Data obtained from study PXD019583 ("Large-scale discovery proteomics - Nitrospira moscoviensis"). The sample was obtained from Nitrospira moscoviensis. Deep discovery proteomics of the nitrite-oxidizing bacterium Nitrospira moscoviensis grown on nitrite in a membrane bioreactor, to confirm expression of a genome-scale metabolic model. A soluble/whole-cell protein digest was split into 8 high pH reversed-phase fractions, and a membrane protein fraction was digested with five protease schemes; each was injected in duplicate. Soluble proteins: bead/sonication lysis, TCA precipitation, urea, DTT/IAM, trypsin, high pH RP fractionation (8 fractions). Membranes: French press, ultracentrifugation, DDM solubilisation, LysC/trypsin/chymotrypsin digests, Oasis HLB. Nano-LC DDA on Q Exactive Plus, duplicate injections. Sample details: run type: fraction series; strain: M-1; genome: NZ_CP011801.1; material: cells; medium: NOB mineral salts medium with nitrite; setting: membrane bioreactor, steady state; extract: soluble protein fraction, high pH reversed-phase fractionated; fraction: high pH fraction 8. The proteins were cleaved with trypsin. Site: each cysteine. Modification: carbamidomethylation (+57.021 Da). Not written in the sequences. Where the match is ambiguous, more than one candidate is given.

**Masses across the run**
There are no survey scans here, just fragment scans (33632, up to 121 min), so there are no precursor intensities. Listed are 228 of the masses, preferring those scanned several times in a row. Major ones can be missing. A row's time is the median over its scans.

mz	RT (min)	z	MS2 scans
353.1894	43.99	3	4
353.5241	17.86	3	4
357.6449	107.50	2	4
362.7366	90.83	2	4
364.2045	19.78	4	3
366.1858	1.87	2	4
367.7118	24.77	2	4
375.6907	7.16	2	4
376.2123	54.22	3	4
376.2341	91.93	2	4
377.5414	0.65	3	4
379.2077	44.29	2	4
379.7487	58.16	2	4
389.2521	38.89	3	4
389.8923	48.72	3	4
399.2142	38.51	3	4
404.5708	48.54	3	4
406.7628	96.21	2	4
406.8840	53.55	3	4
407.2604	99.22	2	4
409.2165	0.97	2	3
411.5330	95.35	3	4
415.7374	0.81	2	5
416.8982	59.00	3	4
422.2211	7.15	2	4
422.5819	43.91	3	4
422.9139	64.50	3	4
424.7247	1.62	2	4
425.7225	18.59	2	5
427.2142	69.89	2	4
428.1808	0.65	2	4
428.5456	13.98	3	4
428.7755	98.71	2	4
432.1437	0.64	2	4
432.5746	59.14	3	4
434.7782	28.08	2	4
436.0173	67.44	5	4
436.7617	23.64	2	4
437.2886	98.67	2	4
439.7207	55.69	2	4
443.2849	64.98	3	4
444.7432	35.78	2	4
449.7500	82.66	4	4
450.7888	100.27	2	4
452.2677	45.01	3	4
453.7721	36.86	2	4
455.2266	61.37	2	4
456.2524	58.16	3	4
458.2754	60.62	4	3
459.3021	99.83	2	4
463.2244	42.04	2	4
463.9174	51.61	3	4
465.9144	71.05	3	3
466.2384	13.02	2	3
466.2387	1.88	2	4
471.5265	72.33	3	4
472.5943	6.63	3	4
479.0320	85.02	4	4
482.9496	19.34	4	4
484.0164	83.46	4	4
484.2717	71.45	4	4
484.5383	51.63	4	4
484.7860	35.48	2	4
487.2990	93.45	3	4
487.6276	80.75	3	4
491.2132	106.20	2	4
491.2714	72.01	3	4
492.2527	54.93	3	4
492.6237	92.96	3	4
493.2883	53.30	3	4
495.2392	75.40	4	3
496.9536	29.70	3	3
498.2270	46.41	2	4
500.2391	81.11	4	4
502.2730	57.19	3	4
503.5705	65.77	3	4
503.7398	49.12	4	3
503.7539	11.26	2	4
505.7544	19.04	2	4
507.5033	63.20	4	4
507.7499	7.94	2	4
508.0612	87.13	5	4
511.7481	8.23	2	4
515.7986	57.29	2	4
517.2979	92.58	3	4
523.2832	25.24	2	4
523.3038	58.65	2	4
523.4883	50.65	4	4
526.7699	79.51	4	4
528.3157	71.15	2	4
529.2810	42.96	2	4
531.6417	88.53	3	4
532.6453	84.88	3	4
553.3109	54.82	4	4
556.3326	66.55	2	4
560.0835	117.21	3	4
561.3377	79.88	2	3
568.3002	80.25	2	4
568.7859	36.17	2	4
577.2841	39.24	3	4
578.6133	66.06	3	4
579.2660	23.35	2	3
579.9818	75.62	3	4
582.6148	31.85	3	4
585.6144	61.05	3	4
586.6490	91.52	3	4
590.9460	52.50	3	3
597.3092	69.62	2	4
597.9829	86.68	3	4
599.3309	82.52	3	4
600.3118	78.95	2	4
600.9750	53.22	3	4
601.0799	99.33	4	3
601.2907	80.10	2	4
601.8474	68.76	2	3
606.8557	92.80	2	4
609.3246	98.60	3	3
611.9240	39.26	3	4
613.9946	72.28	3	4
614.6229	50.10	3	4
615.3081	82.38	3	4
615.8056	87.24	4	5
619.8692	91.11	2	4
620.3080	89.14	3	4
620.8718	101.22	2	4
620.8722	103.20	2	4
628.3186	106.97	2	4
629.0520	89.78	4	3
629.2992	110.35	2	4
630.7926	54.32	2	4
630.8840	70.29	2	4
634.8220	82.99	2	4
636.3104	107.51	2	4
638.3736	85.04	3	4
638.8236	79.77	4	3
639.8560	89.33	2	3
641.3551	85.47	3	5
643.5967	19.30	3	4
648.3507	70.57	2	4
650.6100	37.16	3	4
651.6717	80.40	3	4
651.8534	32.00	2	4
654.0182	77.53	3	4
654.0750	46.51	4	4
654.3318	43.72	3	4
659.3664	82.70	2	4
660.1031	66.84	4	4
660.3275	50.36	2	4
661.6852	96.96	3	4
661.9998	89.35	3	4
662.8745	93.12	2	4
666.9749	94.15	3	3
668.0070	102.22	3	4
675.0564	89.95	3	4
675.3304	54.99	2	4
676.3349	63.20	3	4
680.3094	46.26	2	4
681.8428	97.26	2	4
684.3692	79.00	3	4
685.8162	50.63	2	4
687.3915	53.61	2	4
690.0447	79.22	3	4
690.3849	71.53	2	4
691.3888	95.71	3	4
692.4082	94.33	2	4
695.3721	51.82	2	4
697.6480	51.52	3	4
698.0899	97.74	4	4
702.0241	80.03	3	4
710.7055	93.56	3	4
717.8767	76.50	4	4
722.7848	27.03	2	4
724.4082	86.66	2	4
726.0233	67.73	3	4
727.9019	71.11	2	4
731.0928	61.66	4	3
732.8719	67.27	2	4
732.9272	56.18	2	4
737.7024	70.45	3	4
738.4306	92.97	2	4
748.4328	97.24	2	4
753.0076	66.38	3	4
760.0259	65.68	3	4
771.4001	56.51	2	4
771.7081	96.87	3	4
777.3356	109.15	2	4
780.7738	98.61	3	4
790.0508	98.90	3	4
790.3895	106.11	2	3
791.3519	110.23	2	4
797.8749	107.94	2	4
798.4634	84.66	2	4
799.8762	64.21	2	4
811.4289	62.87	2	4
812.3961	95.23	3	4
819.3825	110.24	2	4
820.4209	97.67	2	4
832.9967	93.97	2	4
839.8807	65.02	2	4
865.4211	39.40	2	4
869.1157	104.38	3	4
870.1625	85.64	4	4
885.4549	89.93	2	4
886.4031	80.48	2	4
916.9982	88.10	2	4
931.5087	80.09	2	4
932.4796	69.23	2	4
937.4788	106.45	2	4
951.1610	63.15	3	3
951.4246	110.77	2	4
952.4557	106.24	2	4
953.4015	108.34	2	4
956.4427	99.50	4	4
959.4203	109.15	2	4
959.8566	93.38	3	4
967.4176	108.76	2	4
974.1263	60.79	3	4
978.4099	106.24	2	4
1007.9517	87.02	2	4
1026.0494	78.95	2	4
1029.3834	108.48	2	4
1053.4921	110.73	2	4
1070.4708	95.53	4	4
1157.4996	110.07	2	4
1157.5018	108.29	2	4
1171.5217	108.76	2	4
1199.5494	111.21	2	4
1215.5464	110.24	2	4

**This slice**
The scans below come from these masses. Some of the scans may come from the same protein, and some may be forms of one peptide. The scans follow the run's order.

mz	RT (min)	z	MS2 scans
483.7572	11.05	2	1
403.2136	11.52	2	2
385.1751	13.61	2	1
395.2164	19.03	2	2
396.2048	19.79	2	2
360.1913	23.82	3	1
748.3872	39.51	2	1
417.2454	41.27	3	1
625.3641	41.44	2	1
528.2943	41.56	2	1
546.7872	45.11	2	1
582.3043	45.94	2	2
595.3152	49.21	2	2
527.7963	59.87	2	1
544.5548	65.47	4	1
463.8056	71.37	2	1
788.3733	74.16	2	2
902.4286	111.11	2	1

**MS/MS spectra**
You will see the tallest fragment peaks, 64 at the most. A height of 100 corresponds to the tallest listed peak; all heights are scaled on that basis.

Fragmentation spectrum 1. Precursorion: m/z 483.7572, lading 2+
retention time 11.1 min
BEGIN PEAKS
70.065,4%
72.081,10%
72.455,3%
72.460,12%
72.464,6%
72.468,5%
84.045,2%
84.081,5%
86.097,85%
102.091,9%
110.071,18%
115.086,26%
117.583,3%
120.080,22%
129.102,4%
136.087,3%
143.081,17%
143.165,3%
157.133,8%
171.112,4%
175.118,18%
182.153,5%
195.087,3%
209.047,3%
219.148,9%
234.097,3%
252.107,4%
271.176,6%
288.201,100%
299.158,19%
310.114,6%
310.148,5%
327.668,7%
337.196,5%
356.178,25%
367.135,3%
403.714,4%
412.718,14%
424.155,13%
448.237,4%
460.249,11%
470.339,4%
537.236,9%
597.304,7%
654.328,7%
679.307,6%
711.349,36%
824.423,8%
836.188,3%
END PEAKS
Potential peptides: {"AALGGHGDIR": "99%"}
Source protein: Transcriptional regulatory protein DevR (DosR) (devR, A0A0K2GH63)
Fragment annotation:
BEGIN PEAKS
70.065,4% <unknown>
72.081,10% <unknown>
72.455,3% <unknown>
72.460,12% <unknown>
72.464,6% <unknown>
72.468,5% <unknown>
84.045,2% <unknown>
84.081,5% <unknown>
86.097,85% <imm. L/I>
102.091,9% <unknown>
110.071,18% <imm. H>
115.086,26% <a2+>
117.583,3% <unknown>
120.080,22% <unknown>
129.102,4% <unknown>
136.087,3% <unknown>
143.081,17% <b2+>
143.165,3% <unknown>
157.133,8% <unknown>
171.112,4% <int LG>
175.118,18% <y1+>
182.153,5% <unknown>
195.087,3% <int GH>
209.047,3% <unknown>
219.148,9% <unknown>
234.097,3% <unknown>
252.107,4% <int GGH>
271.176,6% <y2-NH3+>
288.201,100% <y2+>
299.158,19% <y5++>
310.114,6% <int HGD>
310.148,5% <unknown>
327.668,7% <y6++>
337.196,5% <unknown>
356.178,25% <y7++>
367.135,3% <int GHGD>
403.714,4% <y8-H2O++>
412.718,14% <y8++>
424.155,13% <unknown>
448.237,4% <y9++>
460.249,11% <y4+>
470.339,4% <unknown>
537.236,9% <unknown>
597.304,7% <y5+>
654.328,7% <y6+>
679.307,6% <b8+>
711.349,36% <y7+>
824.423,8% <y8+>
836.188,3% <unknown>
END PEAKS

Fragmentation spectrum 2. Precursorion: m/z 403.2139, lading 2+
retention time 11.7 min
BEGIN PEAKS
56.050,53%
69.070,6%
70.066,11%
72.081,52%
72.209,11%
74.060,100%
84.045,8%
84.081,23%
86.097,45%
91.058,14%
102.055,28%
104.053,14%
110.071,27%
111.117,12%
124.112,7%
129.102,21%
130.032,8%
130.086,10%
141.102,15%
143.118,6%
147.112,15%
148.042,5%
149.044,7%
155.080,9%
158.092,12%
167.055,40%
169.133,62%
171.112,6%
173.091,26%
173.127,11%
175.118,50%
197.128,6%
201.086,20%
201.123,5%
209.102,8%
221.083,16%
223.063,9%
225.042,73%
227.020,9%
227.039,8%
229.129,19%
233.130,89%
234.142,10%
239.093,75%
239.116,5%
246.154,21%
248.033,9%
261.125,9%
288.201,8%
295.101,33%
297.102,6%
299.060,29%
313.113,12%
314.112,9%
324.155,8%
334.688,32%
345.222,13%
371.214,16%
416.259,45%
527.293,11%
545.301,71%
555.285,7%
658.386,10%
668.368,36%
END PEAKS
Potential peptides: {"M[Oxidation]IEAVAR": "99%"}
Source protein: ATP synthase subunit c (atpE, A0A0K2GHY7)
Fragment annotation:
BEGIN PEAKS
56.050,53% <unknown>
69.070,6% <unknown>
70.066,11% <unknown>
72.081,52% <imm. V>
72.209,11% <unknown>
74.060,100% <unknown>
84.045,8% <imm. E-H2O>
84.081,23% <unknown>
86.097,45% <imm. L/I>
91.058,14% <unknown>
102.055,28% <imm. E>
104.053,14% <imm. M>
110.071,27% <unknown>
111.117,12% <unknown>
124.112,7% <unknown>
129.102,21% <unknown>
130.032,8% <unknown>
130.086,10% <unknown>
141.102,15% <unknown>
143.118,6% <unknown>
147.112,15% <unknown>
148.042,5% <unknown>
149.044,7% <unknown>
155.080,9% <unknown>
158.092,12% <y1-NH3+>
167.055,40% <unknown>
169.133,62% <unknown>
171.112,6% <unknown>
173.091,26% <unknown>
173.127,11% <unknown>
175.118,50% <y1+>
197.128,6% <b2-CH4SO+>
201.086,20% <unknown>
201.123,5% <unknown>
209.102,8% <unknown>
221.083,16% <unknown>
223.063,9% <unknown>
225.042,73% <unknown>
227.020,9% <unknown>
227.039,8% <unknown>
229.129,19% <y2-NH3+>
233.130,89% <a2+>
234.142,10% <unknown>
239.093,75% <unknown>
239.116,5% <unknown>
246.154,21% <y2+>
248.033,9% <unknown>
261.125,9% <b2+>
288.201,8% <unknown>
295.101,33% <unknown>
297.102,6% <unknown>
299.060,29% <unknown>
313.113,12% <unknown>
314.112,9% <unknown>
324.155,8% <unknown>
334.688,32% <unknown>
345.222,13% <y3+>
371.214,16% <p-CH4SO++>
416.259,45% <y4+>
527.293,11% <y5-H2O+>
545.301,71% <y5+>
555.285,7% <unknown>
658.386,10% <y6+>
668.368,36% <unknown>
END PEAKS

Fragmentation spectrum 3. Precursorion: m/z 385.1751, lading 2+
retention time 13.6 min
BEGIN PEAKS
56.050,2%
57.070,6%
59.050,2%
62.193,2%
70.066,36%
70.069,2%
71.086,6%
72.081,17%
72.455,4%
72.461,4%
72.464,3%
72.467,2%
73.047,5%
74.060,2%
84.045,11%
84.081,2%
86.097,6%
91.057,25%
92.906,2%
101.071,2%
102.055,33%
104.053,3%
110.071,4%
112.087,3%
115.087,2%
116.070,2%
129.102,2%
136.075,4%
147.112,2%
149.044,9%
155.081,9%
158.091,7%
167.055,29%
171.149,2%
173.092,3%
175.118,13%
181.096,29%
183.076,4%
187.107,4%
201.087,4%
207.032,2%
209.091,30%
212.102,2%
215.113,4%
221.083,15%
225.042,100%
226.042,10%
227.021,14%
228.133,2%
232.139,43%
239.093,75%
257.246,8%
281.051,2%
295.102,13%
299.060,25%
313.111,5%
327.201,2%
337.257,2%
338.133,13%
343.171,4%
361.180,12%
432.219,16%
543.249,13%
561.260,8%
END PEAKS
Potential peptides: {"[Gln->pyro-Glu]-QPEAEGR": "99%"}
Source protein: ATP synthase subunit c (atpE, A0A0K2GHY7)
Fragment annotation:
BEGIN PEAKS
56.050,2% <unknown>
57.070,6% <unknown>
59.050,2% <unknown>
62.193,2% <unknown>
70.066,36% <imm. P>
70.069,2% <unknown>
71.086,6% <unknown>
72.081,17% <unknown>
72.455,4% <unknown>
72.461,4% <unknown>
72.464,3% <unknown>
72.467,2% <unknown>
73.047,5% <unknown>
74.060,2% <unknown>
84.045,11% <a1+>
84.081,2% <unknown>
86.097,6% <unknown>
91.057,25% <unknown>
92.906,2% <unknown>
101.071,2% <imm. Q>
102.055,33% <imm. E>
104.053,3% <unknown>
110.071,4% <unknown>
112.087,3% <imm. R-NH3>
115.087,2% <unknown>
116.070,2% <unknown>
129.102,2% <unknown>
136.075,4% <unknown>
147.112,2% <unknown>
149.044,9% <unknown>
155.081,9% <unknown>
158.091,7% <y1-NH3+>
167.055,29% <unknown>
171.149,2% <unknown>
173.092,3% <unknown>
175.118,13% <y1+>
181.096,29% <a2+>
183.076,4% <unknown>
187.107,4% <unknown>
201.087,4% <unknown>
207.032,2% <unknown>
209.091,30% <b2+>
212.102,2% <unknown>
215.113,4% <y2-NH3+>
221.083,15% <unknown>
225.042,100% <unknown>
226.042,10% <unknown>
227.021,14% <unknown>
228.133,2% <unknown>
232.139,43% <y2+>
239.093,75% <unknown>
257.246,8% <unknown>
281.051,2% <unknown>
295.102,13% <unknown>
299.060,25% <unknown>
313.111,5% <unknown>
327.201,2% <unknown>
337.257,2% <unknown>
338.133,13% <b3+>
343.171,4% <y3-H2O+>
361.180,12% <y3+>
432.219,16% <y4+>
543.249,13% <y5-H2O+>
561.260,8% <y5+>
END PEAKS

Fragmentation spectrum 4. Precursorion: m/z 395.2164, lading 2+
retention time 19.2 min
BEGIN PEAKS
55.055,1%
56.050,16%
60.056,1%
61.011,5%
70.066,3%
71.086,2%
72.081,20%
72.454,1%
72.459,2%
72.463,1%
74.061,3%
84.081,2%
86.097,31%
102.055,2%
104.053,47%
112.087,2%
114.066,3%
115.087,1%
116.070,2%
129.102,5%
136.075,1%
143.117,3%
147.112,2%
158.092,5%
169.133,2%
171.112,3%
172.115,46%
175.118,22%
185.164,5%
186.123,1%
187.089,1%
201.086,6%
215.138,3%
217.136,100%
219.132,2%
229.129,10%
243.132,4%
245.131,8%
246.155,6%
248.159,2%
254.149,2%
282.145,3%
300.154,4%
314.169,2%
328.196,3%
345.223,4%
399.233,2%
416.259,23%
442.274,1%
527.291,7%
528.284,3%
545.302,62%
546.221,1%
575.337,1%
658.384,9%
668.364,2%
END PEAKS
Relative to scan 2, this peptide measures about 16.00 Da lighter. Shared peaks include that scan's y1+, y2+, y3+, y4+, y5+ and y6+. Moved by the same mass: that scan's b2+ to 245.131.
Potential peptides: {"MIEAVAR": "99%"}
Source protein: ATP synthase subunit c (atpE, A0A0K2GHY7)
Fragment annotation:
BEGIN PEAKS
55.055,1% <unknown>
56.050,16% <unknown>
60.056,1% <unknown>
61.011,5% <unknown>
70.066,3% <unknown>
71.086,2% <unknown>
72.081,20% <imm. V>
72.454,1% <unknown>
72.459,2% <unknown>
72.463,1% <unknown>
74.061,3% <unknown>
84.081,2% <unknown>
86.097,31% <imm. L/I>
102.055,2% <imm. E>
104.053,47% <imm. M>
112.087,2% <imm. R-NH3>
114.066,3% <unknown>
115.087,1% <unknown>
116.070,2% <unknown>
129.102,5% <unknown>
136.075,1% <unknown>
143.117,3% <int AV-CO>
147.112,2% <unknown>
158.092,5% <y1-NH3+>
169.133,2% <unknown>
171.112,3% <int AV>
172.115,46% <unknown>
175.118,22% <y1+>
185.164,5% <unknown>
186.123,1% <unknown>
187.089,1% <unknown>
201.086,6% <int EA>
215.138,3% <int IE-CO>
217.136,100% <a2+>
219.132,2% <unknown>
229.129,10% <y2-NH3+>
243.132,4% <int IE>
245.131,8% <b2+>
246.155,6% <y2+>
248.159,2% <unknown>
254.149,2% <unknown>
282.145,3% <int EAV-H2O>
300.154,4% <int EAV>
314.169,2% <int IEA>
328.196,3% <y3-NH3+>
345.223,4% <y3+>
399.233,2% <y4-NH3+>
416.259,23% <y4+>
442.274,1% <unknown>
527.291,7% <y5-H2O+>
528.284,3% <unknown>
545.302,62% <y5+>
546.221,1% <unknown>
575.337,1% <unknown>
658.384,9% <y6+>
668.364,2% <unknown>
END PEAKS

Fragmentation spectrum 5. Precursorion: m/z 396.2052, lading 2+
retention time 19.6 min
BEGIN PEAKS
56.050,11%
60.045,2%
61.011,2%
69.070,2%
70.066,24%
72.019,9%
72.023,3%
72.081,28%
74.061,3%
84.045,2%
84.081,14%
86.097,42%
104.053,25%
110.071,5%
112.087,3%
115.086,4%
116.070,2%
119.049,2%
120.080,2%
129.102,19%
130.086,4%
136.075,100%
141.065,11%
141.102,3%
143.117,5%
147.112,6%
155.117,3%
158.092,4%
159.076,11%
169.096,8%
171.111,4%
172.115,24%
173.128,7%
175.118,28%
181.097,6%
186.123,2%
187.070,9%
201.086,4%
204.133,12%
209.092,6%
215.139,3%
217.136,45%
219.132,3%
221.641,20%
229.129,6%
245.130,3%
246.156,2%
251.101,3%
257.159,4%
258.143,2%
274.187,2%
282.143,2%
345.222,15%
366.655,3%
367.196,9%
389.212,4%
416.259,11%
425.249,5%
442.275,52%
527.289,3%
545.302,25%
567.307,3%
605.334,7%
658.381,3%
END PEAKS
Potential peptides: {"ADYPAVR": "99%"}
Source protein: Transcriptional regulatory protein DevR (DosR) (devR, A0A0K2GH63)
Fragment annotation:
BEGIN PEAKS
56.050,11% <unknown>
60.045,2% <unknown>
61.011,2% <unknown>
69.070,2% <unknown>
70.066,24% <imm. P>
72.019,9% <unknown>
72.023,3% <unknown>
72.081,28% <imm. V>
74.061,3% <unknown>
84.045,2% <unknown>
84.081,14% <unknown>
86.097,42% <unknown>
104.053,25% <unknown>
110.071,5% <unknown>
112.087,3% <imm. R-NH3>
115.086,4% <unknown>
116.070,2% <unknown>
119.049,2% <unknown>
120.080,2% <unknown>
129.102,19% <unknown>
130.086,4% <unknown>
136.075,100% <imm. Y>
141.065,11% <unknown>
141.102,3% <int PA-CO>
143.117,5% <int AV-CO>
147.112,6% <unknown>
155.117,3% <unknown>
158.092,4% <y1-NH3+>
159.076,11% <a2+>
169.096,8% <int PA>
171.111,4% <int AV>
172.115,24% <unknown>
173.128,7% <unknown>
175.118,28% <y1+>
181.097,6% <unknown>
186.123,2% <unknown>
187.070,9% <b2+>
201.086,4% <unknown>
204.133,12% <unknown>
209.092,6% <unknown>
215.139,3% <unknown>
217.136,45% <unknown>
219.132,3% <unknown>
221.641,20% <y4++>
229.129,6% <unknown>
245.130,3% <unknown>
246.156,2% <unknown>
251.101,3% <unknown>
257.159,4% <y2-NH3+>
258.143,2% <unknown>
274.187,2% <y2+>
282.143,2% <unknown>
345.222,15% <y3+>
366.655,3% <unknown>
367.196,9% <unknown>
389.212,4% <unknown>
416.259,11% <unknown>
425.249,5% <y4-NH3+>
442.275,52% <y4+>
527.289,3% <unknown>
545.302,25% <unknown>
567.307,3% <unknown>
605.334,7% <y5+>
658.381,3% <unknown>
END PEAKS

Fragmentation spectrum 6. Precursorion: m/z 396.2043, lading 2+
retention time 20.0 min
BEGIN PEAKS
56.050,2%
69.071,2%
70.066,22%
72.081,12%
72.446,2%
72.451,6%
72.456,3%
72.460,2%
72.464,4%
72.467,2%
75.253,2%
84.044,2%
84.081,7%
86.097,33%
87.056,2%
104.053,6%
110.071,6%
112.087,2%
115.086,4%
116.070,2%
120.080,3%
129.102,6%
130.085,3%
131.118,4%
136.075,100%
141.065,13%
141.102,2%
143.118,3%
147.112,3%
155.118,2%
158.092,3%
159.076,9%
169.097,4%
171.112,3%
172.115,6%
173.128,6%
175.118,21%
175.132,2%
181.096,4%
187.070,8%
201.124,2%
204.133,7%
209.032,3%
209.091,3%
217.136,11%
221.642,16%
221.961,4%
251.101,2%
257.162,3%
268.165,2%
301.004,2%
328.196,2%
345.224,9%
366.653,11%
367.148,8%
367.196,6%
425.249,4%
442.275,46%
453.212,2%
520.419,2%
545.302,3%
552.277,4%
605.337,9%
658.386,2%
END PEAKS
Same precursor as scan 5 and at about the same time. Recurring here: that scan's b2+, y1+, y3+, y4+, y4++ and y5+.
Potential peptides: {"ADYPAVR": "98%"}
Source protein: Transcriptional regulatory protein DevR (DosR) (devR, A0A0K2GH63)
Fragment annotation:
BEGIN PEAKS
56.050,2% <unknown>
69.071,2% <unknown>
70.066,22% <imm. P>
72.081,12% <imm. V>
72.446,2% <unknown>
72.451,6% <unknown>
72.456,3% <unknown>
72.460,2% <unknown>
72.464,4% <unknown>
72.467,2% <unknown>
75.253,2% <unknown>
84.044,2% <unknown>
84.081,7% <unknown>
86.097,33% <unknown>
87.056,2% <unknown>
104.053,6% <unknown>
110.071,6% <unknown>
112.087,2% <imm. R-NH3>
115.086,4% <unknown>
116.070,2% <unknown>
120.080,3% <unknown>
129.102,6% <unknown>
130.085,3% <unknown>
131.118,4% <unknown>
136.075,100% <imm. Y>
141.065,13% <unknown>
141.102,2% <int PA-CO>
143.118,3% <int AV-CO>
147.112,3% <unknown>
155.118,2% <unknown>
158.092,3% <y1-NH3+>
159.076,9% <a2+>
169.097,4% <int PA>
171.112,3% <int AV>
172.115,6% <unknown>
173.128,6% <unknown>
175.118,21% <y1+>
175.132,2% <unknown>
181.096,4% <unknown>
187.070,8% <b2+>
201.124,2% <unknown>
204.133,7% <unknown>
209.032,3% <unknown>
209.091,3% <unknown>
217.136,11% <unknown>
221.642,16% <y4++>
221.961,4% <unknown>
251.101,2% <unknown>
257.162,3% <y2-NH3+>
268.165,2% <int PAV>
301.004,2% <unknown>
328.196,2% <y3-NH3+>
345.224,9% <y3+>
366.653,11% <unknown>
367.148,8% <unknown>
367.196,6% <unknown>
425.249,4% <y4-NH3+>
442.275,46% <y4+>
453.212,2% <unknown>
520.419,2% <unknown>
545.302,3% <unknown>
552.277,4% <unknown>
605.337,9% <y5+>
658.386,2% <unknown>
END PEAKS

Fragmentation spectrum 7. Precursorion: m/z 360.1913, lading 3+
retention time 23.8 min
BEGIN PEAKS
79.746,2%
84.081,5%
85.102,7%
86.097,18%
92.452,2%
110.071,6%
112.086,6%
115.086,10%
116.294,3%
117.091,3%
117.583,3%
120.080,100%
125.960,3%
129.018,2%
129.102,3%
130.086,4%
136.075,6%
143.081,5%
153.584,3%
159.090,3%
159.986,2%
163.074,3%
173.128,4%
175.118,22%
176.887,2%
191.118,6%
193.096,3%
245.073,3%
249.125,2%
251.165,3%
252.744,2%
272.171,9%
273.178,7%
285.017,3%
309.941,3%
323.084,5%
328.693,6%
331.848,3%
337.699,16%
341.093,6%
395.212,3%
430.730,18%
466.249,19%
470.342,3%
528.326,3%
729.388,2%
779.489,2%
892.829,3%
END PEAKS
Potential peptides: {"FAADETLRR": "99%"}
Source protein: Nucleotidyltransferase (NITMOv2_3727, A0A0K2GGZ5)
Fragment annotation:
BEGIN PEAKS
79.746,2% <unknown>
84.081,5% <unknown>
85.102,7% <unknown>
86.097,18% <imm. L/I>
92.452,2% <unknown>
110.071,6% <unknown>
112.086,6% <imm. R-NH3>
115.086,10% <int AA-CO>
116.294,3% <unknown>
117.091,3% <unknown>
117.583,3% <unknown>
120.080,100% <imm. F>
125.960,3% <unknown>
129.018,2% <unknown>
129.102,3% <unknown>
130.086,4% <unknown>
136.075,6% <unknown>
143.081,5% <int AA>
153.584,3% <unknown>
159.090,3% <unknown>
159.986,2% <unknown>
163.074,3% <unknown>
173.128,4% <unknown>
175.118,22% <y1+>
176.887,2% <unknown>
191.118,6% <a2+>
193.096,3% <unknown>
245.073,3% <unknown>
249.125,2% <unknown>
251.165,3% <unknown>
252.744,2% <unknown>
272.171,9% <unknown>
273.178,7% <y4++>
285.017,3% <unknown>
309.941,3% <unknown>
323.084,5% <unknown>
328.693,6% <y5-H2O++>
331.848,3% <unknown>
337.699,16% <y5++>
341.093,6% <unknown>
395.212,3% <y6++>
430.730,18% <y7++>
466.249,19% <y8++>
470.342,3% <unknown>
528.326,3% <y4-NH3+>
729.388,2% <unknown>
779.489,2% <unknown>
892.829,3% <unknown>
END PEAKS

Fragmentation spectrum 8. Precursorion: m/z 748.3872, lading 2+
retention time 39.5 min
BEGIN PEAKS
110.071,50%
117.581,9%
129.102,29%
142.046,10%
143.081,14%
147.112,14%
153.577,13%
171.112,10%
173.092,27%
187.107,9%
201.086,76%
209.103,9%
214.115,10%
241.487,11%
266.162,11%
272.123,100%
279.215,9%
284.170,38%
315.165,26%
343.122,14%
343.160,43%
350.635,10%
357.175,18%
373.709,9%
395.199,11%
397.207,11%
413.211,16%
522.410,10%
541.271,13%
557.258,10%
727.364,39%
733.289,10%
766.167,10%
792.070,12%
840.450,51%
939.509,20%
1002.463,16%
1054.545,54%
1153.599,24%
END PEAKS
Potential peptides: {"AEAAVDVLSVQEHK": "99%"}
Source protein: Transcriptional regulatory protein DevR (DosR) (devR, A0A0K2GH63)
Fragment annotation:
BEGIN PEAKS
110.071,50% <imm. H>
117.581,9% <unknown>
129.102,29% <y1-H2O+>
142.046,10% <unknown>
143.081,14% <int AA>
147.112,14% <y1+>
153.577,13% <unknown>
171.112,10% <int AV>
173.092,27% <a2+>
187.107,9% <int SV>
201.086,76% <b2+>
209.103,9% <unknown>
214.115,10% <unknown>
241.487,11% <unknown>
266.162,11% <y2-H2O+>
272.123,100% <b3+>
279.215,9% <unknown>
284.170,38% <y2+>
315.165,26% <a4+>
343.122,14% <unknown>
343.160,43% <b4+>
350.635,10% <unknown>
357.175,18% <int VQE>
373.709,9% <unknown>
395.199,11% <y3-H2O+>
397.207,11% <unknown>
413.211,16% <y3+>
522.410,10% <unknown>
541.271,13% <y4+>
557.258,10% <b6+>
727.364,39% <y6+>
733.289,10% <unknown>
766.167,10% <unknown>
792.070,12% <unknown>
840.450,51% <y7+>
939.509,20% <y8+>
1002.463,16% <unknown>
1054.545,54% <y9+>
1153.599,24% <y10+>
END PEAKS

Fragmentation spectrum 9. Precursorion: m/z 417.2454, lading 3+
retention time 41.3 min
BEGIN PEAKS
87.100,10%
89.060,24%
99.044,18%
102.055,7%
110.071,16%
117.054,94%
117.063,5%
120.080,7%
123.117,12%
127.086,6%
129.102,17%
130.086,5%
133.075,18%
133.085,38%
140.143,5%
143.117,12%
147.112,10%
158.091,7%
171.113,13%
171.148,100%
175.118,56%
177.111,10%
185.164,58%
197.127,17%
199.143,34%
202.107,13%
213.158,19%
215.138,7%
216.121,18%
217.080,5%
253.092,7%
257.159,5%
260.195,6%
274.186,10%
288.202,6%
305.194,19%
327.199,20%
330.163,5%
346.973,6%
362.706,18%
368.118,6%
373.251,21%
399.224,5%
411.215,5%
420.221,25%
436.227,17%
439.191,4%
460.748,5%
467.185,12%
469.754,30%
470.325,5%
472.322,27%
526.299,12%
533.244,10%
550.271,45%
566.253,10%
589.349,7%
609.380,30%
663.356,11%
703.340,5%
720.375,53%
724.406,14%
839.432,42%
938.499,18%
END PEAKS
Potential peptides: {"VVIVDDHVVVR": "99%"}
Source protein: Transcriptional regulatory protein DevR (DosR) (devR, A0A0K2GH63)
Fragment annotation:
BEGIN PEAKS
87.100,10% <unknown>
89.060,24% <unknown>
99.044,18% <unknown>
102.055,7% <unknown>
110.071,16% <imm. H>
117.054,94% <unknown>
117.063,5% <unknown>
120.080,7% <unknown>
123.117,12% <unknown>
127.086,6% <unknown>
129.102,17% <unknown>
130.086,5% <unknown>
133.075,18% <unknown>
133.085,38% <unknown>
140.143,5% <unknown>
143.117,12% <unknown>
147.112,10% <unknown>
158.091,7% <y1-NH3+>
171.113,13% <unknown>
171.148,100% <a2+>
175.118,56% <y1+>
177.111,10% <unknown>
185.164,58% <int VI-CO>
197.127,17% <unknown>
199.143,34% <b2+>
202.107,13% <unknown>
213.158,19% <int VI>
215.138,7% <unknown>
216.121,18% <unknown>
217.080,5% <unknown>
253.092,7% <int DH>
257.159,5% <y2-NH3+>
260.195,6% <unknown>
274.186,10% <y2+>
288.202,6% <unknown>
305.194,19% <y5++>
327.199,20% <unknown>
330.163,5% <unknown>
346.973,6% <unknown>
362.706,18% <y6++>
368.118,6% <int DDH>
373.251,21% <y3+>
399.224,5% <unknown>
411.215,5% <y7-H2O++>
420.221,25% <y7++>
436.227,17% <unknown>
439.191,4% <unknown>
460.748,5% <y8-H2O++>
467.185,12% <int VDDH>
469.754,30% <y8++>
470.325,5% <unknown>
472.322,27% <y4+>
526.299,12% <y9++>
533.244,10% <unknown>
550.271,45% <unknown>
566.253,10% <unknown>
589.349,7% <unknown>
609.380,30% <y5+>
663.356,11% <unknown>
703.340,5% <unknown>
720.375,53% <unknown>
724.406,14% <y6+>
839.432,42% <y7+>
938.499,18% <y8+>
END PEAKS

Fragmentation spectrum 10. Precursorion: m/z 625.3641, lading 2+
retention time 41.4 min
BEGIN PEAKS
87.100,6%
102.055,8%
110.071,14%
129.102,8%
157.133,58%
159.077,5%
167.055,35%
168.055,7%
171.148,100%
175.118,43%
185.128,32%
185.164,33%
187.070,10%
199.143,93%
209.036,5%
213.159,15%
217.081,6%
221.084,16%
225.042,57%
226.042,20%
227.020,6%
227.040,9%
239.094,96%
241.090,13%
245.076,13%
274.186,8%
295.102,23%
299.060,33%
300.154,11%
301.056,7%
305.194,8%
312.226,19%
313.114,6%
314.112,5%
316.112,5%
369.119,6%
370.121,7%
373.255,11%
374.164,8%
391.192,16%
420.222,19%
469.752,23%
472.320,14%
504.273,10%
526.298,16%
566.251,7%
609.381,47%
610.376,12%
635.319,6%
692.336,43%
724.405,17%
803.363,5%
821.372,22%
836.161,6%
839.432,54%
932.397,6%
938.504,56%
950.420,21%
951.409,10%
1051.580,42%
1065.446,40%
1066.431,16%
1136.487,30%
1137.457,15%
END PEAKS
The same neutral mass as scan 9, at another charge and at about the same time. Recurring here: that scan's y5+, y5++, y6+, y7+, y7++, y8+, y8++ and y9++.
Potential peptides: {"VVIVDDHVVVR": "99%"}
Source protein: Transcriptional regulatory protein DevR (DosR) (devR, A0A0K2GH63)
Fragment annotation:
BEGIN PEAKS
87.100,6% <unknown>
102.055,8% <unknown>
110.071,14% <imm. H>
129.102,8% <unknown>
157.133,58% <unknown>
159.077,5% <unknown>
167.055,35% <unknown>
168.055,7% <unknown>
171.148,100% <a2+>
175.118,43% <y1+>
185.128,32% <unknown>
185.164,33% <int VI-CO>
187.070,10% <unknown>
199.143,93% <b2+>
209.036,5% <unknown>
213.159,15% <int VI>
217.081,6% <unknown>
221.084,16% <unknown>
225.042,57% <unknown>
226.042,20% <unknown>
227.020,6% <unknown>
227.040,9% <unknown>
239.094,96% <unknown>
241.090,13% <unknown>
245.076,13% <unknown>
274.186,8% <y2+>
295.102,23% <unknown>
299.060,33% <unknown>
300.154,11% <unknown>
301.056,7% <unknown>
305.194,8% <y5++>
312.226,19% <b3+>
313.114,6% <unknown>
314.112,5% <unknown>
316.112,5% <unknown>
369.119,6% <unknown>
370.121,7% <unknown>
373.255,11% <y3+>
374.164,8% <unknown>
391.192,16% <unknown>
420.222,19% <y7++>
469.752,23% <y8++>
472.320,14% <y4+>
504.273,10% <unknown>
526.298,16% <y9++>
566.251,7% <unknown>
609.381,47% <y5+>
610.376,12% <unknown>
635.319,6% <unknown>
692.336,43% <unknown>
724.405,17% <y6+>
803.363,5% <unknown>
821.372,22% <unknown>
836.161,6% <unknown>
839.432,54% <y7+>
932.397,6% <unknown>
938.504,56% <y8+>
950.420,21% <unknown>
951.409,10% <unknown>
1051.580,42% <y9+>
1065.446,40% <unknown>
1066.431,16% <unknown>
1136.487,30% <unknown>
1137.457,15% <unknown>
END PEAKS
Likely co-fragmented peptide: IADEEGMLSER, charge 2, m/z 625.29; its peaks: b2+ (185.128), b3+ (300.154), y3+ (391.192), y4+ (504.273), y5+ (635.319), y6+ (692.336), y7+ (821.372), y8+ (950.420), y9+ (1065.446), y10+ (1136.487)

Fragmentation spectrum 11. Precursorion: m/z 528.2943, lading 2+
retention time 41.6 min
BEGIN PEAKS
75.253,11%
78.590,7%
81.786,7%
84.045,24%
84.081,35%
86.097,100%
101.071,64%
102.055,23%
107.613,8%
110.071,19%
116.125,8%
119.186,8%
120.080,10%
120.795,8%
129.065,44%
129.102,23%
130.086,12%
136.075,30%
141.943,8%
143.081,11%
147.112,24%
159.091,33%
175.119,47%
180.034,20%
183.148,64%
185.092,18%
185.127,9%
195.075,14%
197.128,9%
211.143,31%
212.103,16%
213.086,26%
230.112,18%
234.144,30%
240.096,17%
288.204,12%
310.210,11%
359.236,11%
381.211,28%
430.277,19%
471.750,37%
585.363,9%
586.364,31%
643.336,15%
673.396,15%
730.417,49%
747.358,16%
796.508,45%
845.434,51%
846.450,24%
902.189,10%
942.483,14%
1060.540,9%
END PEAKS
Potential peptides: {"LPDGSGVAALR": "99%"}
Source protein: Transcriptional regulatory protein DevR (DosR) (devR, A0A0K2GH63)
Fragment annotation:
BEGIN PEAKS
75.253,11% <unknown>
78.590,7% <unknown>
81.786,7% <unknown>
84.045,24% <unknown>
84.081,35% <unknown>
86.097,100% <imm. L/I>
101.071,64% <unknown>
102.055,23% <unknown>
107.613,8% <unknown>
110.071,19% <unknown>
116.125,8% <unknown>
119.186,8% <unknown>
120.080,10% <unknown>
120.795,8% <unknown>
129.065,44% <unknown>
129.102,23% <unknown>
130.086,12% <unknown>
136.075,30% <unknown>
141.943,8% <unknown>
143.081,11% <unknown>
147.112,24% <unknown>
159.091,33% <unknown>
175.119,47% <y1+>
180.034,20% <unknown>
183.148,64% <a2+>
185.092,18% <unknown>
185.127,9% <unknown>
195.075,14% <unknown>
197.128,9% <unknown>
211.143,31% <b2+>
212.103,16% <unknown>
213.086,26% <unknown>
230.112,18% <unknown>
234.144,30% <unknown>
240.096,17% <unknown>
288.204,12% <y2+>
310.210,11% <unknown>
359.236,11% <y3+>
381.211,28% <unknown>
430.277,19% <y4+>
471.750,37% <y10++>
585.363,9% <unknown>
586.364,31% <y6+>
643.336,15% <unknown>
673.396,15% <y7+>
730.417,49% <y8+>
747.358,16% <unknown>
796.508,45% <unknown>
845.434,51% <y9+>
846.450,24% <unknown>
902.189,10% <unknown>
942.483,14% <y10+>
1060.540,9% <unknown>
END PEAKS

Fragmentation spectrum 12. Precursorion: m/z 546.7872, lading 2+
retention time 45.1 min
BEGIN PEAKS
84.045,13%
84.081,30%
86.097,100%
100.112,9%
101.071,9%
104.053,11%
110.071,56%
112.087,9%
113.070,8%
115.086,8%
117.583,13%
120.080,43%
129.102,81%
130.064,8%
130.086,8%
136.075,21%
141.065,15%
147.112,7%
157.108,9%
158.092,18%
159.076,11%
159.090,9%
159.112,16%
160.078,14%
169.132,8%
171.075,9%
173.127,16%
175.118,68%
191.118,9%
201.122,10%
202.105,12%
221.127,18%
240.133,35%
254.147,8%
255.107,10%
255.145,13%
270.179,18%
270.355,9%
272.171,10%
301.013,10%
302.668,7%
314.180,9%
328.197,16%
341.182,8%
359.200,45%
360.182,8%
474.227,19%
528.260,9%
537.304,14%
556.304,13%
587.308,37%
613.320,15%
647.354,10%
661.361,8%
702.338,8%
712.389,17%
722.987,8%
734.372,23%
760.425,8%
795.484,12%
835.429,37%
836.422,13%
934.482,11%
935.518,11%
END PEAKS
Potential peptides: {"GTVTFLDSPR": "99%"}
Source protein: N-acetyltransferase, GNAT family (NITMOv2_0247, A0A0K2G6T5)
Fragment annotation:
BEGIN PEAKS
84.045,13% <unknown>
84.081,30% <unknown>
86.097,100% <imm. L/I>
100.112,9% <unknown>
101.071,9% <unknown>
104.053,11% <unknown>
110.071,56% <unknown>
112.087,9% <imm. R-NH3>
113.070,8% <unknown>
115.086,8% <unknown>
117.583,13% <unknown>
120.080,43% <imm. F>
129.102,81% <unknown>
130.064,8% <unknown>
130.086,8% <unknown>
136.075,21% <unknown>
141.065,15% <b2-H2O+>
147.112,7% <unknown>
157.108,9% <y1-H2O+>
158.092,18% <y1-NH3+>
159.076,11% <b2+>
159.090,9% <unknown>
159.112,16% <unknown>
160.078,14% <unknown>
169.132,8% <unknown>
171.075,9% <unknown>
173.127,16% <int TV-CO>
175.118,68% <y1+>
191.118,9% <unknown>
201.122,10% <int TV>
202.105,12% <unknown>
221.127,18% <unknown>
240.133,35% <b3-H2O+>
254.147,8% <unknown>
255.107,10% <unknown>
255.145,13% <y2-NH3+>
270.179,18% <unknown>
270.355,9% <unknown>
272.171,10% <y2+>
301.013,10% <unknown>
302.668,7% <unknown>
314.180,9% <unknown>
328.197,16% <unknown>
341.182,8% <b4-H2O+>
359.200,45% <b4+>
360.182,8% <unknown>
474.227,19% <y4+>
528.260,9% <unknown>
537.304,14% <unknown>
556.304,13% <unknown>
587.308,37% <y5+>
613.320,15% <unknown>
647.354,10% <unknown>
661.361,8% <unknown>
702.338,8% <unknown>
712.389,17% <unknown>
722.987,8% <unknown>
734.372,23% <b7+>
760.425,8% <unknown>
795.484,12% <unknown>
835.429,37% <y7+>
836.422,13% <unknown>
934.482,11% <y8+>
935.518,11% <unknown>
END PEAKS

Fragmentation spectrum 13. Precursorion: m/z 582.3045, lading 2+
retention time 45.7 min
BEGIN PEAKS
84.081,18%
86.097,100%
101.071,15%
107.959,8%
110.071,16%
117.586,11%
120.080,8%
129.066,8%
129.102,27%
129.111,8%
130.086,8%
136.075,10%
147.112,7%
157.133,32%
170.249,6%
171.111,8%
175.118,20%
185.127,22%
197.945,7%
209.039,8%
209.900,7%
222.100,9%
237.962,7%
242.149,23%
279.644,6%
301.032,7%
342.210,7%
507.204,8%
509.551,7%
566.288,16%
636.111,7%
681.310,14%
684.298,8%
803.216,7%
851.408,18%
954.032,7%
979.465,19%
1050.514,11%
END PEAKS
Potential peptides: {"LAGAGLDVYER": "99%"}
Source protein: 2-oxo-carboxylic acid reductase (Glyoxalate reductase) (2-ketoaldonate reductase) (tiaE, A0A0K2GCF5)
Fragment annotation:
BEGIN PEAKS
84.081,18% <unknown>
86.097,100% <imm. L/I>
101.071,15% <int AG-CO>
107.959,8% <unknown>
110.071,16% <unknown>
117.586,11% <unknown>
120.080,8% <unknown>
129.066,8% <int AG>
129.102,27% <unknown>
129.111,8% <unknown>
130.086,8% <unknown>
136.075,10% <imm. Y>
147.112,7% <unknown>
157.133,32% <a2+>
170.249,6% <unknown>
171.111,8% <int GL>
175.118,20% <y1+>
185.127,22% <b2+>
197.945,7% <unknown>
209.039,8% <unknown>
209.900,7% <unknown>
222.100,9% <unknown>
237.962,7% <unknown>
242.149,23% <b3+>
279.644,6% <unknown>
301.032,7% <unknown>
342.210,7% <unknown>
507.204,8% <int DVYE>
509.551,7% <unknown>
566.288,16% <y4+>
636.111,7% <unknown>
681.310,14% <y5+>
684.298,8% <unknown>
803.216,7% <unknown>
851.408,18% <unknown>
954.032,7% <unknown>
979.465,19% <unknown>
1050.514,11% <y10+>
END PEAKS

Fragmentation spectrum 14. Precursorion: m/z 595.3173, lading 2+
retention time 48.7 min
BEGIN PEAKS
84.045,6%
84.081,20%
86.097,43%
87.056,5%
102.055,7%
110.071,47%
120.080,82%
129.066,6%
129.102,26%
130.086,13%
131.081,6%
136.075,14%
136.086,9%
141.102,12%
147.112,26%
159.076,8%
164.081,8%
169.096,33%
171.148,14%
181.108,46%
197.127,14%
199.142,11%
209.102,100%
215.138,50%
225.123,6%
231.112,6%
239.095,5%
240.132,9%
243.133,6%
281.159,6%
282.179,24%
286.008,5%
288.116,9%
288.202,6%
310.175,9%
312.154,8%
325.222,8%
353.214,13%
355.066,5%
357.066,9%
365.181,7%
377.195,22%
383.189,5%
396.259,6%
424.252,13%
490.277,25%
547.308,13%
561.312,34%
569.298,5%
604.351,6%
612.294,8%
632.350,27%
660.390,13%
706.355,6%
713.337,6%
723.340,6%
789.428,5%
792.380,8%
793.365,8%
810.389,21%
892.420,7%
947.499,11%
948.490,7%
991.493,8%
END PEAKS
Potential peptides: {"EISAELGLTEK": "99%"}
Source protein: Transcriptional regulatory protein DevR (DosR) (devR, A0A0K2GH63)
Fragment annotation:
BEGIN PEAKS
84.045,6% <imm. E-H2O>
84.081,20% <imm. K-NH3>
86.097,43% <imm. L/I>
87.056,5% <unknown>
102.055,7% <a1+>
110.071,47% <unknown>
120.080,82% <unknown>
129.066,6% <unknown>
129.102,26% <y1-H2O+>
130.086,13% <y1-NH3+>
131.081,6% <unknown>
136.075,14% <unknown>
136.086,9% <unknown>
141.102,12% <unknown>
147.112,26% <y1+>
159.076,8% <unknown>
164.081,8% <unknown>
169.096,33% <unknown>
171.148,14% <unknown>
181.108,46% <unknown>
197.127,14% <unknown>
199.142,11% <unknown>
209.102,100% <unknown>
215.138,50% <a2+>
225.123,6% <b2-H2O+>
231.112,6% <unknown>
239.095,5% <unknown>
240.132,9% <unknown>
243.133,6% <b2+>
281.159,6% <unknown>
282.179,24% <unknown>
286.008,5% <unknown>
288.116,9% <int SAE>
288.202,6% <unknown>
310.175,9% <unknown>
312.154,8% <b3-H2O+>
325.222,8% <unknown>
353.214,13% <unknown>
355.066,5% <unknown>
357.066,9% <unknown>
365.181,7% <unknown>
377.195,22% <unknown>
383.189,5% <b4-H2O+>
396.259,6% <unknown>
424.252,13% <unknown>
490.277,25% <unknown>
547.308,13% <y5+>
561.312,34% <unknown>
569.298,5% <unknown>
604.351,6% <unknown>
612.294,8% <unknown>
632.350,27% <unknown>
660.390,13% <y6+>
706.355,6% <unknown>
713.337,6% <unknown>
723.340,6% <unknown>
789.428,5% <y7+>
792.380,8% <unknown>
793.365,8% <unknown>
810.389,21% <unknown>
892.420,7% <unknown>
947.499,11% <y9+>
948.490,7% <unknown>
991.493,8% <unknown>
END PEAKS

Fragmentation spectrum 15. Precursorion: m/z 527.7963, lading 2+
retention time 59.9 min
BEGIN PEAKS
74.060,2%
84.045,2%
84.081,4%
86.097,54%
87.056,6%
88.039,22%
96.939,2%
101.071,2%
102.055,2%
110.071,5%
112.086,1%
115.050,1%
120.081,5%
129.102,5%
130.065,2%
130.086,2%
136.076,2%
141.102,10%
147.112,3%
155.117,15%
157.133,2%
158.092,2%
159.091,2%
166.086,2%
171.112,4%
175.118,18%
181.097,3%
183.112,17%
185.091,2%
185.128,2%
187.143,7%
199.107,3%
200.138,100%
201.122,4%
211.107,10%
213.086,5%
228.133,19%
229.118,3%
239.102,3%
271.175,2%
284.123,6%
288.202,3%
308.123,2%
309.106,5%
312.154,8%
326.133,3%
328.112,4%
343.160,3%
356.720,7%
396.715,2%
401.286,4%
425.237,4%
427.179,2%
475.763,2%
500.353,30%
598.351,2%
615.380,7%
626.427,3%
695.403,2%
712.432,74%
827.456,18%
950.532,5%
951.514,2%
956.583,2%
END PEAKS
Potential peptides: {"NIDPDVLLR": "99%"}
Source protein: Transcriptional regulatory protein DevR (DosR) (devR, A0A0K2GH63)
Fragment annotation:
BEGIN PEAKS
74.060,2% <unknown>
84.045,2% <unknown>
84.081,4% <unknown>
86.097,54% <imm. L/I>
87.056,6% <a1+>
88.039,22% <imm. D>
96.939,2% <unknown>
101.071,2% <unknown>
102.055,2% <unknown>
110.071,5% <unknown>
112.086,1% <imm. R-NH3>
115.050,1% <unknown>
120.081,5% <unknown>
129.102,5% <unknown>
130.065,2% <unknown>
130.086,2% <unknown>
136.076,2% <unknown>
141.102,10% <unknown>
147.112,3% <unknown>
155.117,15% <unknown>
157.133,2% <unknown>
158.092,2% <y1-NH3+>
159.091,2% <unknown>
166.086,2% <unknown>
171.112,4% <unknown>
175.118,18% <y1+>
181.097,3% <unknown>
183.112,17% <unknown>
185.091,2% <int DP-CO>
185.128,2% <unknown>
187.143,7% <unknown>
199.107,3% <unknown>
200.138,100% <a2+>
201.122,4% <int ID-CO>
211.107,10% <b2-NH3+>
213.086,5% <int DP>
228.133,19% <b2+>
229.118,3% <int ID>
239.102,3% <unknown>
271.175,2% <y2-NH3+>
284.123,6% <unknown>
288.202,3% <y2+>
308.123,2% <unknown>
309.106,5% <unknown>
312.154,8% <int PDV>
326.133,3% <b3-NH3+>
328.112,4% <int DPD>
343.160,3% <b3+>
356.720,7% <y6++>
396.715,2% <unknown>
401.286,4% <y3+>
425.237,4% <int PDVL>
427.179,2% <int DPDV>
475.763,2% <unknown>
500.353,30% <y4+>
598.351,2% <y5-NH3+>
615.380,7% <y5+>
626.427,3% <unknown>
695.403,2% <y6-NH3+>
712.432,74% <y6+>
827.456,18% <y7+>
950.532,5% <unknown>
951.514,2% <unknown>
956.583,2% <unknown>
END PEAKS

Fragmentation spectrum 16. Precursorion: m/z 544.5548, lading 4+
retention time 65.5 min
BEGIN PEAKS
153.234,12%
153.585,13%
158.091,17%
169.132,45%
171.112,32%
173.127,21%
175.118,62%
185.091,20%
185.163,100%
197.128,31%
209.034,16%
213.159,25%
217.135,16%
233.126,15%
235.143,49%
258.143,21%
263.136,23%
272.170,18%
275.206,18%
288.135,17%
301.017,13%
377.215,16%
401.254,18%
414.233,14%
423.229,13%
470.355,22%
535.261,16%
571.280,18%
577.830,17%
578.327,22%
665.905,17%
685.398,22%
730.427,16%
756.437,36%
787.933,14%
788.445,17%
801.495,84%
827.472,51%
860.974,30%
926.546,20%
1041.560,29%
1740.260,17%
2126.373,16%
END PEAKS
Potential peptides: unidentified

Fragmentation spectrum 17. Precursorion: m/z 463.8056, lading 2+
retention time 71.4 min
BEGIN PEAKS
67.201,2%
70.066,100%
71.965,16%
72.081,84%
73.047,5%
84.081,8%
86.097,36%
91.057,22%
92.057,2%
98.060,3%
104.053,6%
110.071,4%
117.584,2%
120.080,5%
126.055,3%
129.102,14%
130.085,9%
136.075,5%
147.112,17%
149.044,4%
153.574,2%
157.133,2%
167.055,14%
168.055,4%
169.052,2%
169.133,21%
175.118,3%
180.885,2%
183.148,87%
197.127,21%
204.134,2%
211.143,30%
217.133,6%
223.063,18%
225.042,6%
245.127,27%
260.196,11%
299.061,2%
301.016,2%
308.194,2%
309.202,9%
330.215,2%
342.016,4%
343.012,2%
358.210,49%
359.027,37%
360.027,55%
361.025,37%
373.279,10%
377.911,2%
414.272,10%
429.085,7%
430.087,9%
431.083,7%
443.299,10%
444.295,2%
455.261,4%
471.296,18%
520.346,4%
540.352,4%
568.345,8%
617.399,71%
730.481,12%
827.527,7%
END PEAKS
Potential peptides: {"VPLPFLIK": "99%"}
Source protein: HTH cro/C1-type domain-containing protein (NITMOv2_2949, A0A0K2GER5)
Fragment annotation:
BEGIN PEAKS
67.201,2% <unknown>
70.066,100% <imm. P>
71.965,16% <unknown>
72.081,84% <imm. V>
73.047,5% <unknown>
84.081,8% <imm. K-NH3>
86.097,36% <imm. L/I>
91.057,22% <unknown>
92.057,2% <unknown>
98.060,3% <unknown>
104.053,6% <unknown>
110.071,4% <unknown>
117.584,2% <unknown>
120.080,5% <imm. F>
126.055,3% <unknown>
129.102,14% <y1-H2O+>
130.085,9% <y1-NH3+>
136.075,5% <unknown>
147.112,17% <y1+>
149.044,4% <unknown>
153.574,2% <unknown>
157.133,2% <unknown>
167.055,14% <unknown>
168.055,4% <unknown>
169.052,2% <unknown>
169.133,21% <a2+>
175.118,3% <unknown>
180.885,2% <unknown>
183.148,87% <int PL-CO>
197.127,21% <b2+>
204.134,2% <unknown>
211.143,30% <int PL>
217.133,6% <int PF-CO>
223.063,18% <unknown>
225.042,6% <unknown>
245.127,27% <int PF>
260.196,11% <y2+>
299.061,2% <unknown>
301.016,2% <unknown>
308.194,2% <int PLP>
309.202,9% <y5++>
330.215,2% <unknown>
342.016,4% <unknown>
343.012,2% <unknown>
358.210,49% <int LPF>
359.027,37% <unknown>
360.027,55% <unknown>
361.025,37% <unknown>
373.279,10% <y3+>
377.911,2% <unknown>
414.272,10% <y7++>
429.085,7% <unknown>
430.087,9% <unknown>
431.083,7% <unknown>
443.299,10% <unknown>
444.295,2% <unknown>
455.261,4% <int PLPF>
471.296,18% <int LPFL>
520.346,4% <y4+>
540.352,4% <unknown>
568.345,8% <int PLPFL>
617.399,71% <y5+>
730.481,12% <y6+>
827.527,7% <y7+>
END PEAKS

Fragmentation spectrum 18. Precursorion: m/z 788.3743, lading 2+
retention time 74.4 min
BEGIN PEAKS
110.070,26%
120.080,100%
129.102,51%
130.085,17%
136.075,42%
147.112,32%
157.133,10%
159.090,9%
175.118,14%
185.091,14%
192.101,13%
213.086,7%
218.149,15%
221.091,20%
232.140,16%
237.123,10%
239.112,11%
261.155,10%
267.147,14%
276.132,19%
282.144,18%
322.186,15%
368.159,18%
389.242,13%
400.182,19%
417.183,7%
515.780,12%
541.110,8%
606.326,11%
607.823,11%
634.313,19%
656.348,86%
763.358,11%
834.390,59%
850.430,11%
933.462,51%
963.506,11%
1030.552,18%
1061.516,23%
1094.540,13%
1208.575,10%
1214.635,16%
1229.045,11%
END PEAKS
Potential peptides: {"YGFFQVAEATTEGR": "99%"}
Source protein: N-acetyltransferase, GNAT family (NITMOv2_0247, A0A0K2G6T5)
Fragment annotation:
BEGIN PEAKS
110.070,26% <unknown>
120.080,100% <imm. F>
129.102,51% <unknown>
130.085,17% <unknown>
136.075,42% <imm. Y>
147.112,32% <unknown>
157.133,10% <unknown>
159.090,9% <unknown>
175.118,14% <y1+>
185.091,14% <unknown>
192.101,13% <unknown>
213.086,7% <unknown>
218.149,15% <unknown>
221.091,20% <b2+>
232.140,16% <y2+>
237.123,10% <unknown>
239.112,11% <unknown>
261.155,10% <unknown>
267.147,14% <unknown>
276.132,19% <int FQ>
282.144,18% <unknown>
322.186,15% <unknown>
368.159,18% <b3+>
389.242,13% <unknown>
400.182,19% <unknown>
417.183,7% <unknown>
515.780,12% <unknown>
541.110,8% <unknown>
606.326,11% <unknown>
607.823,11% <unknown>
634.313,19% <y6+>
656.348,86% <unknown>
763.358,11% <y7+>
834.390,59% <y8+>
850.430,11% <unknown>
933.462,51% <y9+>
963.506,11% <unknown>
1030.552,18% <unknown>
1061.516,23% <y10+>
1094.540,13% <unknown>
1208.575,10% <y11+>
1214.635,16% <unknown>
1229.045,11% <unknown>
END PEAKS

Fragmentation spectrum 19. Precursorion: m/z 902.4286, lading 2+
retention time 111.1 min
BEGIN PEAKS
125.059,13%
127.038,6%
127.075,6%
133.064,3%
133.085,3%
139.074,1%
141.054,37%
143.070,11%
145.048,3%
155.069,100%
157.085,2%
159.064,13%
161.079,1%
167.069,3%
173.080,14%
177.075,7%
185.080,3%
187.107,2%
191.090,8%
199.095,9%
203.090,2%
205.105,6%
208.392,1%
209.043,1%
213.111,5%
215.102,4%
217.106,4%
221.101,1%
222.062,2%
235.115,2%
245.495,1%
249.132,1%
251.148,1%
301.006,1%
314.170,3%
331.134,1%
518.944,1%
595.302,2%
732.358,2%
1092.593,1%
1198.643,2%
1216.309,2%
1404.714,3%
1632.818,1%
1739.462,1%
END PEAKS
Potential peptides: none found

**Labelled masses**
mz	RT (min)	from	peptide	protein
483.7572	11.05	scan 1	AALGGHGDIR	devR
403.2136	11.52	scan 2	M[Oxidation]IEAVAR	atpE
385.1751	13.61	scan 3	[Gln->pyro-Glu]-QPEAEGR	atpE
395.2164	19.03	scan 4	MIEAVAR	atpE
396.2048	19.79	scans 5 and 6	ADYPAVR	devR
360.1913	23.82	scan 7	FAADETLRR	Nucleotidyltransferase (A0A0K2GGZ5)
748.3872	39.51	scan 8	AEAAVDVLSVQEHK	devR
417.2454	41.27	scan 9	VVIVDDHVVVR	devR
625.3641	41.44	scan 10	VVIVDDHVVVR	devR
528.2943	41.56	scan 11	LPDGSGVAALR	devR
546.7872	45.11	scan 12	GTVTFLDSPR	N-acetyltransferase, GNAT family (A0A0K2G6T5)
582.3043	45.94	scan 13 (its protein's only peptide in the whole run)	LAGAGLDVYER	tiaE (rests on one peptide)
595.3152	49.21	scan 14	EISAELGLTEK	devR
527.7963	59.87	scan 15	NIDPDVLLR	devR
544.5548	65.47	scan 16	unknown	-
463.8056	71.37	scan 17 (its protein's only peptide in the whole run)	VPLPFLIK	HTH cro/C1-type domain-containing protein (A0A0K2GER5) (rests on one peptide)
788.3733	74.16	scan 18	YGFFQVAEATTEGR	N-acetyltransferase, GNAT family (A0A0K2G6T5)
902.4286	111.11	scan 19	unknown	-

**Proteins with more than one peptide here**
- Scans 1, 5, 6, 8, 9, 10, 11, 14 and 15: 7 peptides of Transcriptional regulatory protein DevR (DosR) (devR, A0A0K2GH63). These scans cover residues 11-21, 26-35, 64-74, 78-84, 112-120, 152-165 and 178-188 of its 219 residues.
- Scans 2, 3 and 4: 2 peptides of ATP synthase subunit c (atpE, A0A0K2GHY7). These scans cover residues 22-35 of its 66 residues.
- Scans 12 and 18: 2 peptides of N-acetyltransferase, GNAT family (NITMOv2_0247, A0A0K2G6T5). These scans cover residues 31-54 of its 158 residues.